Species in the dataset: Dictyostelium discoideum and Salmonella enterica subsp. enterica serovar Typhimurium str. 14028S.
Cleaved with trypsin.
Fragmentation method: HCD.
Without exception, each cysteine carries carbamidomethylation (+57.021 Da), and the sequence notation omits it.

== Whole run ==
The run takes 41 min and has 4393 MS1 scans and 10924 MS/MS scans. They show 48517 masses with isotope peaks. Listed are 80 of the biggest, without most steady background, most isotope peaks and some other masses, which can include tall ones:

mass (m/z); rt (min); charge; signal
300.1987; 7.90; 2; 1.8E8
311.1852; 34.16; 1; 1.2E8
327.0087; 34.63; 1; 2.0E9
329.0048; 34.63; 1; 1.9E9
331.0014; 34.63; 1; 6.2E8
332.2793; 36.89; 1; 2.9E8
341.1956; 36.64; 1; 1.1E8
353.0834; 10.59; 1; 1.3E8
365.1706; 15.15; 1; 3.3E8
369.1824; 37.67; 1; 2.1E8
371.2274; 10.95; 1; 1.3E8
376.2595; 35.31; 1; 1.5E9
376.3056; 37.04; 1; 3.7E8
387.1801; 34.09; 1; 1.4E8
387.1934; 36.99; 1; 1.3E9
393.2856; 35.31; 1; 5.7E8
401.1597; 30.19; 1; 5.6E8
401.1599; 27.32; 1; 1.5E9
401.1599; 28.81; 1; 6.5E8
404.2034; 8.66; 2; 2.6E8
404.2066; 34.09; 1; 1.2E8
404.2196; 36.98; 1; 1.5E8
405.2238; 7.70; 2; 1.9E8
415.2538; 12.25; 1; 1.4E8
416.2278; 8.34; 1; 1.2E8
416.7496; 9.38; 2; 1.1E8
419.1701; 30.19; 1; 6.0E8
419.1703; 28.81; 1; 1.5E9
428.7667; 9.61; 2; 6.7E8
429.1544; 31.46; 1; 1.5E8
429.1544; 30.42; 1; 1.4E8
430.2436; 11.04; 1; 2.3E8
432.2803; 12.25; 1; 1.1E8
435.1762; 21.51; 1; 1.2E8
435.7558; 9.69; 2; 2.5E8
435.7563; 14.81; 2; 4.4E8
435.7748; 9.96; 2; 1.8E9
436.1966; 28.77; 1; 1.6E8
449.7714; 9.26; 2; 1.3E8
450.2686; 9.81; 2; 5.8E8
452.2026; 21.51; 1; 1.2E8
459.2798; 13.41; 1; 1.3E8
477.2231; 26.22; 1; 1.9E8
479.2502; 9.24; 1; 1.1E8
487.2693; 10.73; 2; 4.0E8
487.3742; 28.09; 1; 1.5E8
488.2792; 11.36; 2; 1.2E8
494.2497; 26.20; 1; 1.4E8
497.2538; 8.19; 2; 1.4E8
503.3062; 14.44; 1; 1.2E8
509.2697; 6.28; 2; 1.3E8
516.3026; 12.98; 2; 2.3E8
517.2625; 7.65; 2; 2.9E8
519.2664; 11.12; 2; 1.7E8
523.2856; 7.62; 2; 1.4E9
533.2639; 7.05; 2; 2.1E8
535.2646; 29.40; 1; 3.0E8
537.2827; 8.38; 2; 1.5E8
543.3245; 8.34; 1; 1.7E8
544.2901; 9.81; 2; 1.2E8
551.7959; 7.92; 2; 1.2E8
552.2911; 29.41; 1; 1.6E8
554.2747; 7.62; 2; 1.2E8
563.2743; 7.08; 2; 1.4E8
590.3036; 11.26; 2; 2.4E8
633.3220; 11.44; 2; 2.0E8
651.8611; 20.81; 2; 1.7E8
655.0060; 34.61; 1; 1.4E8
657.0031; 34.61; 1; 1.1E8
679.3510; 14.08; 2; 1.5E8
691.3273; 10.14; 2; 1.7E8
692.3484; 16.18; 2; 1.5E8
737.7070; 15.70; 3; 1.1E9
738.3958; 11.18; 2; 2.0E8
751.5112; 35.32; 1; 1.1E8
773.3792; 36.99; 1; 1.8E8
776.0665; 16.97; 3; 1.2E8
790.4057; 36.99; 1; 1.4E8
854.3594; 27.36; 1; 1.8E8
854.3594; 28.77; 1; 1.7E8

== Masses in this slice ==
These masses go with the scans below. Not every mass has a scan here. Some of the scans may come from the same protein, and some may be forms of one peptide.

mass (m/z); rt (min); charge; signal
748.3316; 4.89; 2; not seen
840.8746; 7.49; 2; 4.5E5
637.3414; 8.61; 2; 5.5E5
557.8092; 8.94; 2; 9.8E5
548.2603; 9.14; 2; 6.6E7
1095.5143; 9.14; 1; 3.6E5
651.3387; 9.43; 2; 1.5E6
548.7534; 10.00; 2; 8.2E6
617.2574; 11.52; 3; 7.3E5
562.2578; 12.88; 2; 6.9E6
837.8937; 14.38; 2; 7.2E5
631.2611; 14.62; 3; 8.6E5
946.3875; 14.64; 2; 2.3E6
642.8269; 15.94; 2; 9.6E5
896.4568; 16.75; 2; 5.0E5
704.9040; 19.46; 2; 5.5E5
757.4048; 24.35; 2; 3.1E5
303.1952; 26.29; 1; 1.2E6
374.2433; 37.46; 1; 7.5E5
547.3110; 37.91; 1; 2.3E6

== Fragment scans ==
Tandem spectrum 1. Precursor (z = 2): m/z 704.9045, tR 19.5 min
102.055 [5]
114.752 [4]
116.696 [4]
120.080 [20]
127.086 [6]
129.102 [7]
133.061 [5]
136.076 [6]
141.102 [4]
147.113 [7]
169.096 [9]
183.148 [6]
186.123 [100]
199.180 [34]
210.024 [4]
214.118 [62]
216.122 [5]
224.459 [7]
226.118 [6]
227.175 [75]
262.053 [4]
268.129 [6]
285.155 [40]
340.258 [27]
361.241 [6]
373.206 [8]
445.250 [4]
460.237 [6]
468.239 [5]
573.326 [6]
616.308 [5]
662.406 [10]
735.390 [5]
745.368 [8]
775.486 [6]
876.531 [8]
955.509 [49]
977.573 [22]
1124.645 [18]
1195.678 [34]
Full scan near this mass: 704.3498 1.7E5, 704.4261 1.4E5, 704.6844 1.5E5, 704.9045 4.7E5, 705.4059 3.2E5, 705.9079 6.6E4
Peaks accounted for: 147.11 y1 +K; 361.24 y3 +LT; 662.41 y6 +STI; 775.49 y7 +L; 876.53 y8 +T; 977.57 y9 +T; 1124.65 y10 +F; 1195.68 y11 +A; 214.12 b2 +NV; 285.16 b3 +A; 129.10 y1-18; 268.13 b3-17; 616.31 b6-18; 186.12 a2; 199.18 internal IL-28; 227.18 internal IL; 120.08 imm. F
Possible sequences:
1) NVAFTTLSTILTK, very strong, 99%
From: DOCK family protein (zizC, Q554I8)

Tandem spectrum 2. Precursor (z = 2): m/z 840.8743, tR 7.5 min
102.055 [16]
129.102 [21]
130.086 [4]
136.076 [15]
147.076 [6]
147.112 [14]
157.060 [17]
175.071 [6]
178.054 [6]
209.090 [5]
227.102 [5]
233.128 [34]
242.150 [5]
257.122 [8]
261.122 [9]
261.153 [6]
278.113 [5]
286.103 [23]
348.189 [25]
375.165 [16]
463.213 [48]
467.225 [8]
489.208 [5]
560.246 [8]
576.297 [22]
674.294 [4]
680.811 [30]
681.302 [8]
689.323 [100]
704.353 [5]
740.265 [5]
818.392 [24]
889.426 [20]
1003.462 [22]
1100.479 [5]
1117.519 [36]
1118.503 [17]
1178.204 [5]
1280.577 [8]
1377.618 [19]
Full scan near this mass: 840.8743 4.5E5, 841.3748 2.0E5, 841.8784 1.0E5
Peaks accounted for: 147.11 y1 +K; 261.15 y2 +N; 348.19 y3 +S; 463.21 y4 +D; 576.30 y5 +I; 704.35 y6 +Q; 818.39 y7 +N; 889.43 y8 +A; 1003.46 y9 +N; 1117.52 y10 +N; 1280.58 y11 +Y; 1377.62 y12 +P; 689.32 y12^2; 175.07 b2 +SS; 129.10 y1-18; 130.09 y1-17; 1100.48 y10-17; 680.81 y12-17^2; 157.06 b2-18; 286.10 b3-18; 147.08 a2; 209.09 internal EP-18; 227.10 internal EP; 233.13 internal PY-28; 242.15 internal QI; 261.12 internal PY; 278.11 internal YN; 375.17 internal PYN; 489.21 internal PYNN; 560.25 internal PYNNA; 102.06 imm. E; 136.08 imm. Y
Possible sequences:
1) SSEPYNNANQIDSNK, very strong, 99%
From: DOCK family protein (zizC, Q554I8)

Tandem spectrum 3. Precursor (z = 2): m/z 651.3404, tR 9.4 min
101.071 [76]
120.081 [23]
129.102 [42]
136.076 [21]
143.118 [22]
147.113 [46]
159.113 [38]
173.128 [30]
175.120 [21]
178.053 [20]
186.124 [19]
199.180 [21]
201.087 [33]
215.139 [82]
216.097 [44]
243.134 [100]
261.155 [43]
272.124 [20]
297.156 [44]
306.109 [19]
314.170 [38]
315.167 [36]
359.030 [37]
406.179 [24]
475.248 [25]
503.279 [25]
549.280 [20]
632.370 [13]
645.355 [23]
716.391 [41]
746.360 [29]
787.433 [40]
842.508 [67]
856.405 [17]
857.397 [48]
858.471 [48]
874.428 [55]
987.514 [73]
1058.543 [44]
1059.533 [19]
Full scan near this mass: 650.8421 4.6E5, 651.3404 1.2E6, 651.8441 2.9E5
Peaks accounted for: 147.11 y1 +K; 261.16 y2 +N; 503.28 y4 +LE; 746.36 y6 +QD; 874.43 y7 +Q; 987.51 y8 +I; 315.17 b3 +VSQ; 129.10 y1-18; 856.41 y7-18; 857.40 y7-17; 549.28 y9-18^2; 297.16 b3-18; 159.11 a2; 101.07 imm. Q
Possible sequences:
1) VSQIQQDLENK, strong, 95%
From: Zipper-like domain-containing protein (zipA, Q54L07)

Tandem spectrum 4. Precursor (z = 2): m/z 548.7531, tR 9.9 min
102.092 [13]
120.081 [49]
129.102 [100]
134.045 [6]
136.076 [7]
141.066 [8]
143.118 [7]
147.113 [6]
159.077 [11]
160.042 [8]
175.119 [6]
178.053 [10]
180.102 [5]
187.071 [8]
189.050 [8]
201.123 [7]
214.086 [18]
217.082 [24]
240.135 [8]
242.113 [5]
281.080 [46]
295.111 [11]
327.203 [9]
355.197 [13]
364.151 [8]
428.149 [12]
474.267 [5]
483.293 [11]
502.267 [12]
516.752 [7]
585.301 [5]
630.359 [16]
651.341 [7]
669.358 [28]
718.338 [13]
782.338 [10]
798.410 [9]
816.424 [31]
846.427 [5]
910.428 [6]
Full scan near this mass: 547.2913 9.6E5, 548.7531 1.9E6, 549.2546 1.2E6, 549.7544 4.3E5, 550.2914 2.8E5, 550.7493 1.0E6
Peaks accounted for: 134.05 y1 +N(deam); 281.08 y2 +M(ox); 428.15 y3 +F; 782.34 y7; 910.43 y8 +K; 187.07 b2 +GE; 669.36 b7; 816.42 b8 +F; 217.08 y2-64; 364.15 y3-64; 718.34 y7-64; 651.34 b7-18; 798.41 b8-18; 159.08 a2; 516.75 precursor-64^2; 242.11 internal PSG; 355.20 internal EKP; 502.27 internal PSGLF; 120.08 imm. F
Possible sequences:
1) GEKPSGLFM(ox)N(deam), very strong, 99%
From: Uncharacterized protein (DDB_G0275243, Q554H6)

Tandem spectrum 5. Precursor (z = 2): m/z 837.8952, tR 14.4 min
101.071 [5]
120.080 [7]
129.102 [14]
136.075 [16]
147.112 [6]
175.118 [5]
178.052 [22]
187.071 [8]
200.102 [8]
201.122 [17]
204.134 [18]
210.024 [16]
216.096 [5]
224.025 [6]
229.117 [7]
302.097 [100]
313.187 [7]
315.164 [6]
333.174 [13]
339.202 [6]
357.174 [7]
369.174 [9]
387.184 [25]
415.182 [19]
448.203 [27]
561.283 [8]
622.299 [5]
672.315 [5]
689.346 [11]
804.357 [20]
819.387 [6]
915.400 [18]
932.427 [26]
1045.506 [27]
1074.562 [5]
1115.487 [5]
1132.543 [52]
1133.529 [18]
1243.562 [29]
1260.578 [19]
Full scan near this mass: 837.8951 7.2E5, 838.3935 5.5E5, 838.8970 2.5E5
Peaks accounted for: 147.11 y1 +K; 204.13 y2 +G; 333.17 y3 +E; 448.20 y4 +D; 561.28 y5 +I; 689.35 y6 +Q; 804.36 y7 +D; 932.43 y8 +Q; 1045.51 y9 +L; 1132.54 y10 +S; 187.07 b2 +AD; 302.10 b3 +D; 415.18 b4 +I; 129.10 y1-18; 315.16 y3-18; 672.32 y6-17; 915.40 y8-17; 1243.56 y11-17; 622.30 y11-17^2; 387.18 a4; 201.12 internal SL; 216.10 internal QS; 229.12 internal DI; 357.17 internal DIQ; 101.07 imm. Q
Possible sequences:
1) ADDIQSLQDQIDEGK, very strong, 99%
From: Zipper-like domain-containing protein (zipA, Q54L07)

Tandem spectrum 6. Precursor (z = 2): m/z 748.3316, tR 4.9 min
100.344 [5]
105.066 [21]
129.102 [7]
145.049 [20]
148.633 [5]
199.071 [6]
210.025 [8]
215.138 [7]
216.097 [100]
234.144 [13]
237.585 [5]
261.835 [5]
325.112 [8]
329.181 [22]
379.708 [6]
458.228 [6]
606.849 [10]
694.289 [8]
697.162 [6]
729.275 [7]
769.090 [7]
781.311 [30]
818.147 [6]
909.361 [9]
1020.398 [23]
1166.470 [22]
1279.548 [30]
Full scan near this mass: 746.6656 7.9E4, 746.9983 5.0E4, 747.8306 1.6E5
Peaks accounted for: 234.14 y2 +SK; 694.29 y6; 781.31 y7 +S; 909.36 y8 +Q; 1166.47 y10 +EQ; 1279.55 y11 +L; 216.10 b2 +SQ; 329.18 b3 +L; 458.23 b4 +E; 129.10 y1-18; 1020.40 y9-17; 199.07 b2-17
Possible sequences:
1) SQLEQQSEDSESK isolated at M+1, very strong, 99%
From: Zipper-like domain-containing protein (zipA, Q54L07)

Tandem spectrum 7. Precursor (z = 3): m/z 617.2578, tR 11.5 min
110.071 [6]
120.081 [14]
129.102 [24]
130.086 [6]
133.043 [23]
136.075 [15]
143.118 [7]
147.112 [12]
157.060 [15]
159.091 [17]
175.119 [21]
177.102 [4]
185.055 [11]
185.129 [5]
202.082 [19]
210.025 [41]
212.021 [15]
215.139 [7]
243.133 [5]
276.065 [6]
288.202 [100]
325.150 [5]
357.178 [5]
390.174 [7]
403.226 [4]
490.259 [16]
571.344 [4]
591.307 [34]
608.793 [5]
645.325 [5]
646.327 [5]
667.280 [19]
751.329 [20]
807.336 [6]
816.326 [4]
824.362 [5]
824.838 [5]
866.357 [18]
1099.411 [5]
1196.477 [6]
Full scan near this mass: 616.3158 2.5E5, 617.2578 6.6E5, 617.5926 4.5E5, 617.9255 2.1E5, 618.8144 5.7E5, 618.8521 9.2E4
Peaks accounted for: 175.12 y1 +R; 288.20 y2 +I; 403.23 y3 +D; 490.26 y4 +S; 591.31 y5 +T; 751.33 y6 +C; 866.36 y7 +D; 1196.48 y10 +GLC; 667.28 y11^2 +H; 824.84 y13^2 +WE; 202.08 b2 +SN; 824.36 b7; 1099.41 b9 +CD; 816.33 y13-17^2; 185.06 b2-17; 807.34 b7-17; 276.07 internal CD; 110.07 imm. H; 133.04 imm. C(cam); 159.09 imm. W
Possible sequences:
1) SNWEHGLCDCTSDIR, very strong, 99%
From: Uncharacterized protein (DDB_G0275243, Q554H6)

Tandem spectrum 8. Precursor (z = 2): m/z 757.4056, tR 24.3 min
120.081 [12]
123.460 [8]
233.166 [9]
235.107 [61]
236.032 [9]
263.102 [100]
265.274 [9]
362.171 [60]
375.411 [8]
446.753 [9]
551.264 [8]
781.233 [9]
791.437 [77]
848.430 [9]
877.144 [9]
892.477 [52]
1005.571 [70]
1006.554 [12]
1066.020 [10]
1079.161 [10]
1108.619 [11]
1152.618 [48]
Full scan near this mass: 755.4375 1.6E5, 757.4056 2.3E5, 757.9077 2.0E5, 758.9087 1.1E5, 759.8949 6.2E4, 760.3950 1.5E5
Peaks accounted for: 791.44 y7; 892.48 y8 +T; 446.75 y8^2; 1005.57 y9 +I; 263.10 b2 +DF; 362.17 b3 +V; 235.11 a2; 120.08 imm. F
Possible sequences:
1) DFVFITPFTLTGR, strong, 90%
From: DOCK family protein (zizC, Q554I8)

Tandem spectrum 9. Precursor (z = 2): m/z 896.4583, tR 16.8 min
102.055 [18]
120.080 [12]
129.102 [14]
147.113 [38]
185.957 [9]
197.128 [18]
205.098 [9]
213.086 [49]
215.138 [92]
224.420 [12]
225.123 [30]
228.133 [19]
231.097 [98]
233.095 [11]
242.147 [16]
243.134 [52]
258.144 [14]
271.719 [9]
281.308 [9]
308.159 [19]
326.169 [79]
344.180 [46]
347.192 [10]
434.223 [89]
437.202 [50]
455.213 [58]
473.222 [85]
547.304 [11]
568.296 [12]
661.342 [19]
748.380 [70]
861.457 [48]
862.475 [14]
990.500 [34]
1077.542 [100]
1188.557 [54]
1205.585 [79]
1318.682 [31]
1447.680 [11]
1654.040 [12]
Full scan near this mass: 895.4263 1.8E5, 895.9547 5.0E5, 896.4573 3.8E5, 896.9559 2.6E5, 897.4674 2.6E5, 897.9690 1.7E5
Peaks accounted for: 147.11 y1 +K; 347.19 y3 +AE; 434.22 y4 +S; 547.30 y5 +I; 661.34 y6 +N; 748.38 y7 +S; 861.46 y8 +L; 990.50 y9 +E; 1077.54 y10 +S; 1205.59 y11 +Q; 1318.68 y12 +L; 243.13 b2 +EI; 344.18 b3 +T; 473.22 b4 +E; 129.10 y1-18; 258.14 y2-18; 1188.56 y11-17; 225.12 b2-18; 326.17 b3-18; 455.21 b4-18; 568.30 b5-18; 102.06 a1; 215.14 a2; 213.09 internal TE-18; 228.13 internal NI; 231.10 internal TE; 242.15 internal LQ
Possible sequences:
1) EITELQSELSNISAEK isolated at M+1, very strong, 99%
From: Zipper-like domain-containing protein (zipA, Q54L07)

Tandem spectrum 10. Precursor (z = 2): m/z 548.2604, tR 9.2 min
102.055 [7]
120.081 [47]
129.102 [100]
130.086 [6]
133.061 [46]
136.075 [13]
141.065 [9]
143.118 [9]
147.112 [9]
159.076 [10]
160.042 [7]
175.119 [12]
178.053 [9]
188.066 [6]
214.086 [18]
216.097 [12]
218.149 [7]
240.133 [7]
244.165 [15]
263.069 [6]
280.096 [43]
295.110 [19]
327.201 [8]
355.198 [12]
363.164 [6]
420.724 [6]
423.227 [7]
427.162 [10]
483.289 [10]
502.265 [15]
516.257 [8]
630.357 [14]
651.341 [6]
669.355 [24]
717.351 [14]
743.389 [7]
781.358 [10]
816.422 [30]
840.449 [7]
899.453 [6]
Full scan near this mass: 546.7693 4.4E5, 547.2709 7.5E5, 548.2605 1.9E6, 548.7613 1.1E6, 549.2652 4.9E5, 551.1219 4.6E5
Against scan 4, the neutral mass is about 0.99 Da lighter. Shared peaks include that scan's b7 and b8. Moved by the same mass: that scan's y1 to 133.06, y2 to 280.10, y3 to 427.16, y7 to 781.36.
Peaks accounted for: 133.06 y1 +N; 280.10 y2 +M(ox); 427.16 y3 +F; 781.36 y7; 669.36 b7; 816.42 b8 +F; 216.10 y2-64; 263.07 y2-17; 363.16 y3-64; 717.35 y7-64; 651.34 b7-18; 159.08 a2; 516.26 precursor-64^2; 355.20 internal EKP; 502.27 internal PSGLF; 102.06 imm. E; 120.08 imm. F
Possible sequences:
1) GEKPSGLFM(ox)N, strong, 90%
From: Uncharacterized protein (DDB_G0275243, Q554H6)

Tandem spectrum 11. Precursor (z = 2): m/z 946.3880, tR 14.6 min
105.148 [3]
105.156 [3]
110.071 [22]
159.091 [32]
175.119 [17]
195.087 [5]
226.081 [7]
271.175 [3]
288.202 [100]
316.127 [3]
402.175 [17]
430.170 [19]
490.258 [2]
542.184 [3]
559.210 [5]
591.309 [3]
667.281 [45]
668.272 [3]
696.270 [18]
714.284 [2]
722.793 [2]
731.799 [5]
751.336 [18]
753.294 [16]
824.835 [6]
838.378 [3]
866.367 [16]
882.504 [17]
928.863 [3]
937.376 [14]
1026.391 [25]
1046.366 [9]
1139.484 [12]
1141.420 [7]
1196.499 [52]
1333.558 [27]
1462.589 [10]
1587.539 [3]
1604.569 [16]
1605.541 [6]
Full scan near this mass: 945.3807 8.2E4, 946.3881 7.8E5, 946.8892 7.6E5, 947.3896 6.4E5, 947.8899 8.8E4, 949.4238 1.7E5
Against scan 7, this peptide measures about 42.01 Da heavier. Shared peaks include scan 7's y1, y2, y4, y5, y6, y10, y11^2 and y13^2. Shifted by that mass: that scan's b7 to 866.37, b9 to 1141.42.
Peaks accounted for: 175.12 y1 +R; 288.20 y2 +I; 490.26 y4 +SD; 591.31 y5 +T; 751.34 y6 +C; 1139.48 y9 +LCD; 1196.50 y10 +G; 1333.56 y11 +H; 667.28 y11^2; 1462.59 y12 +E; 731.80 y12^2; 824.84 y13^2 +W; 430.17 b3 +(ac)-SNW; 559.21 b4 +E; 696.27 b5 +H; 753.29 b6 +G; 866.37 b7 +L; 1026.39 b8 +C; 1141.42 b9 +D; 1604.57 b13; 271.18 y2-17; 722.79 y12-18^2; 226.08 b2-18; 542.18 b4-17; 1587.54 b13-17; 402.18 a3; 668.27 a5; 838.38 a7; 937.38 precursor-18^2; 195.09 internal HG; 316.13 internal WE; 110.07 imm. H; 159.09 imm. W
Possible sequences:
1) (ac)-SNWEHGLCDCTSDIR, very strong, 99%
From: Uncharacterized protein (DDB_G0275243, Q554H6)

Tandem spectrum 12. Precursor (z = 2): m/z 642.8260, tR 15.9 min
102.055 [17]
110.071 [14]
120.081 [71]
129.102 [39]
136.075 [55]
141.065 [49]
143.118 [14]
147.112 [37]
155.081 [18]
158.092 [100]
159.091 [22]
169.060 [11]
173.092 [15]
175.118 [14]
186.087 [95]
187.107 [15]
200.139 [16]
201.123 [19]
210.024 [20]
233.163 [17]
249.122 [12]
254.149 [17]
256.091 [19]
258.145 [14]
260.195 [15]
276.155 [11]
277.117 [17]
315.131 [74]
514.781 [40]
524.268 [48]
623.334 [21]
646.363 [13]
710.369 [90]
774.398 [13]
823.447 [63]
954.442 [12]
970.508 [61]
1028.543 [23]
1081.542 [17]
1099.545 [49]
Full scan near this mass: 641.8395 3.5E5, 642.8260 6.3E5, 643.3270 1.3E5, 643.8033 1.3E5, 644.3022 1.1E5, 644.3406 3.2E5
Peaks accounted for: 147.11 y1 +K; 276.16 y2 +E; 524.27 y4 +TF; 623.33 y5 +V; 710.37 y6 +S; 823.45 y7 +L; 970.51 y8 +F; 1099.55 y9 +E; 186.09 b2 +NA; 315.13 b3 +E; 129.10 y1-18; 258.15 y2-18; 1081.54 y9-18; 169.06 b2-17; 158.09 a2; 187.11 internal SV; 201.12 internal LS; 249.12 internal TF; 277.12 internal EF; 102.06 imm. E; 120.08 imm. F
Possible sequences:
1) NAEFLSVTFEK, very strong, 99%
From: Zipper-like domain-containing protein (zipA, Q54L07)

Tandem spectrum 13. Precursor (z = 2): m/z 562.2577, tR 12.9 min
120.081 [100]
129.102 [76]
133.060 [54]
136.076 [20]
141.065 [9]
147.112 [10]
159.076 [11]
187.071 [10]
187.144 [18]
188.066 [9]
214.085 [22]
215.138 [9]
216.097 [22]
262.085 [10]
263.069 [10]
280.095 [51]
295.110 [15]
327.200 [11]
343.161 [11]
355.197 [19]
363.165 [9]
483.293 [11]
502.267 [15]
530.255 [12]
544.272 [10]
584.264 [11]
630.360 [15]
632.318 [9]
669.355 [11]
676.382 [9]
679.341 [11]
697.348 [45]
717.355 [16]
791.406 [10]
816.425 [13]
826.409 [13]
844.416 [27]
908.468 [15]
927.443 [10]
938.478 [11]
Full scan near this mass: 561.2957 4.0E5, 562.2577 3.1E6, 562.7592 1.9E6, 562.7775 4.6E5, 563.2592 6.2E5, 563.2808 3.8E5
Peaks accounted for: 133.06 y1 +N; 280.10 y2 +M(ox); 187.07 b2 +GE; 584.26 b6; 697.35 b7 +L; 844.42 b8 +F; 216.10 y2-64; 262.09 y2-18; 263.07 y2-17; 363.17 y3-64; 679.34 b7-18; 826.41 b8-18; 159.08 a2; 669.36 a7; 816.43 a8; 530.26 precursor-64^2; 295.11 internal FM(ox); 355.20 internal EKP; 120.08 imm. F
Possible sequences:
1) GEKPS(fo)GLFM(ox)N, weak, 40%
2) (fo)-GEKPSGLFM(ox)N, very weak, 20%
3) GEK(fo)PSGLFM(ox)N, very weak, 10%
From: Uncharacterized protein (DDB_G0275243, Q554H6), if the peptide is right

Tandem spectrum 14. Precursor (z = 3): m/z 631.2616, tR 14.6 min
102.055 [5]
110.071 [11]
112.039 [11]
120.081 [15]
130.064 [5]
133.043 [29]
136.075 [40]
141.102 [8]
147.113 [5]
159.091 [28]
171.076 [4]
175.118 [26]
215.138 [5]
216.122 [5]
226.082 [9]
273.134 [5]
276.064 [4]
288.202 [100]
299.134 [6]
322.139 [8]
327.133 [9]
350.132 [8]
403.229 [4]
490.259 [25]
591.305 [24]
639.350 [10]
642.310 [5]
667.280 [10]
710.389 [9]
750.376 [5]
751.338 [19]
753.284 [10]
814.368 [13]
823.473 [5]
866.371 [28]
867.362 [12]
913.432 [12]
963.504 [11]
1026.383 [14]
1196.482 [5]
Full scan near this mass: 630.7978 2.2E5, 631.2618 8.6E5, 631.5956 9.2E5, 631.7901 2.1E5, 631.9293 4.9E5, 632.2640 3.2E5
The same neutral mass as scan 11, at another charge and at about the same time. Shared peaks include that scan's b7, y1, y2, y4, y5, y6, y10 and y11^2.
Peaks accounted for: 175.12 y1 +R; 288.20 y2 +I; 403.23 y3 +D; 490.26 y4 +S; 591.31 y5 +T; 751.34 y6 +C; 1026.38 y8 +CD; 1196.48 y10 +GL; 667.28 y11^2 +H; 753.28 b6; 866.37 b7 +L; 226.08 b2-18; 102.06 a1; 276.06 internal CD; 110.07 imm. H; 133.04 imm. C(cam); 159.09 imm. W
Possible sequences:
1) (ac)-SNWEHGLCDCTSDIR, very strong, 99%
From: Uncharacterized protein (DDB_G0275243, Q554H6)

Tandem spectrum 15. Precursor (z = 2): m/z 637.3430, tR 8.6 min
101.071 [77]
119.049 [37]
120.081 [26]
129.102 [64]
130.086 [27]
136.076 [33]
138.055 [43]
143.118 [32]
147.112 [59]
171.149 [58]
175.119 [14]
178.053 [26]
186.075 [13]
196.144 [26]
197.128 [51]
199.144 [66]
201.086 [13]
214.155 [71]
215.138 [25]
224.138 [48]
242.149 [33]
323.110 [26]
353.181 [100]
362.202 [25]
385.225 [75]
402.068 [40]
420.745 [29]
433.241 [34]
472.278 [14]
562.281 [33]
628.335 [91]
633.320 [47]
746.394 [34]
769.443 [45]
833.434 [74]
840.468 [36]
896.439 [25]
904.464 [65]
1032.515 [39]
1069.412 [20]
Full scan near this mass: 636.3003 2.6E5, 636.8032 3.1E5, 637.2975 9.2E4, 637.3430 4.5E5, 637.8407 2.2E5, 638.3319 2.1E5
Peaks accounted for: 147.11 y1 +K; 362.20 y3 +NT; 433.24 y4 +A; 562.28 y5 +E; 633.32 y6 +A; 746.39 y7 +L; 833.43 y8 +S; 904.46 y9 +A; 242.15 b2 +QL; 129.10 y1-18; 130.09 y1-17; 224.14 b2-18; 353.18 b3-17; 101.07 a1; 214.16 a2; 628.34 precursor-18^2; 201.09 internal AE
Possible sequences:
1) QLQASLAEANTK, very strong, 99%
From: Zipper-like domain-containing protein (zipA, Q54L07)

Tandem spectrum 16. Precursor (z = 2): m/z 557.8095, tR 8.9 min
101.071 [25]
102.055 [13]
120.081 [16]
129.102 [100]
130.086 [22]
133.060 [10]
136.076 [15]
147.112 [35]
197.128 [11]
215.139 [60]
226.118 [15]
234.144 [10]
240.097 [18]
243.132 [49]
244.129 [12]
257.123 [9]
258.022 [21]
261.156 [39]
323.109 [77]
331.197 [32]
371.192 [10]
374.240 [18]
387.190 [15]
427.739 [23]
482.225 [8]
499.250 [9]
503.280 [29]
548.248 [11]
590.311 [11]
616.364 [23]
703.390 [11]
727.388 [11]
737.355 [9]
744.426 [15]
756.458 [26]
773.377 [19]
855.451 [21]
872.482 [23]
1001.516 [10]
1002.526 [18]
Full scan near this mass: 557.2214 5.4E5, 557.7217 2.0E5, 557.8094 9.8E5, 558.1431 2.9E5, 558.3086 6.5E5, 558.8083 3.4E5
Peaks accounted for: 147.11 y1 +K; 261.16 y2 +N; 374.24 y3 +L; 503.28 y4 +E; 616.36 y5 +I; 744.43 y6 +Q; 872.48 y7 +Q; 1001.52 y8 +E; 243.13 b2 +LE; 371.19 b3 +Q; 499.25 b4 +Q; 129.10 y1-18; 130.09 y1-17; 244.13 y2-17; 727.39 y6-17; 855.45 y7-17; 427.74 y7-18^2; 482.23 b4-17; 215.14 a2; 257.12 internal QQ; 101.07 imm. Q; 102.06 imm. E
Possible sequences:
1) LEQQIELNK, very strong, 99%
From: Zipper-like domain-containing protein (zipA, Q54L07)

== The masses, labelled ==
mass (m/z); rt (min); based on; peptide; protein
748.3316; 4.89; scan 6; SQLEQQSEDSESK isolated at M+1; zipA
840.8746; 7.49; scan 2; SSEPYNNANQIDSNK; zizC
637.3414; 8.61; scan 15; QLQASLAEANTK; zipA
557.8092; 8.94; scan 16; LEQQIELNK; zipA
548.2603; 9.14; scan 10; GEKPSGLFM(ox)N; Uncharacterized protein (Q554H6)
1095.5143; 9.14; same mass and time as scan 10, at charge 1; GEKPSGLFM(ox)N; Uncharacterized protein (Q554H6)
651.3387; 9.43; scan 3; VSQIQQDLENK; zipA
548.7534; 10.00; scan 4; GEKPSGLFM(ox)N(deam); Uncharacterized protein (Q554H6)
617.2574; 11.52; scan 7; SNWEHGLCDCTSDIR; Uncharacterized protein (Q554H6)
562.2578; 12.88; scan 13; GEKPS(fo)GLFM(ox)N (only a guess); Uncharacterized protein (Q554H6), if the peptide is right
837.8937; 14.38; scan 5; ADDIQSLQDQIDEGK; zipA
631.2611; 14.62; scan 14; (ac)-SNWEHGLCDCTSDIR; Uncharacterized protein (Q554H6)
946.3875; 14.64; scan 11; (ac)-SNWEHGLCDCTSDIR; Uncharacterized protein (Q554H6)
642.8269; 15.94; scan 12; NAEFLSVTFEK; zipA
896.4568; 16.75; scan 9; EITELQSELSNISAEK isolated at M+1; zipA
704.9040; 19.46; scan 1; NVAFTTLSTILTK; zizC
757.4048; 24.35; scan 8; DFVFITPFTLTGR; zizC
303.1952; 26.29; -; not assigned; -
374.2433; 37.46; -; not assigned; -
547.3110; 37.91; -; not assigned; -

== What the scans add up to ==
- Scans 1, 2 and 8: 3 peptides of DOCK family protein (zizC, Q554I8). These scans cover residues 804-818, 1455-1467 and 2321-2333 of its 2621 residues.
- Scans 3, 5, 6, 9, 12, 15 and 16: 7 peptides of Zipper-like domain-containing protein (zipA, Q54L07). These scans cover residues 261-269, 313-328, 542-554, 898-919, 965-979 and 991-1002 of its 1024 residues.
- Scans 4, 7, 10, 11 and 14: 2 peptides of Uncharacterized protein (DDB_G0275243, Q554H6). These scans cover residues 2-16 and 100-109 of its 109 residues. Scan 13 may belong here too.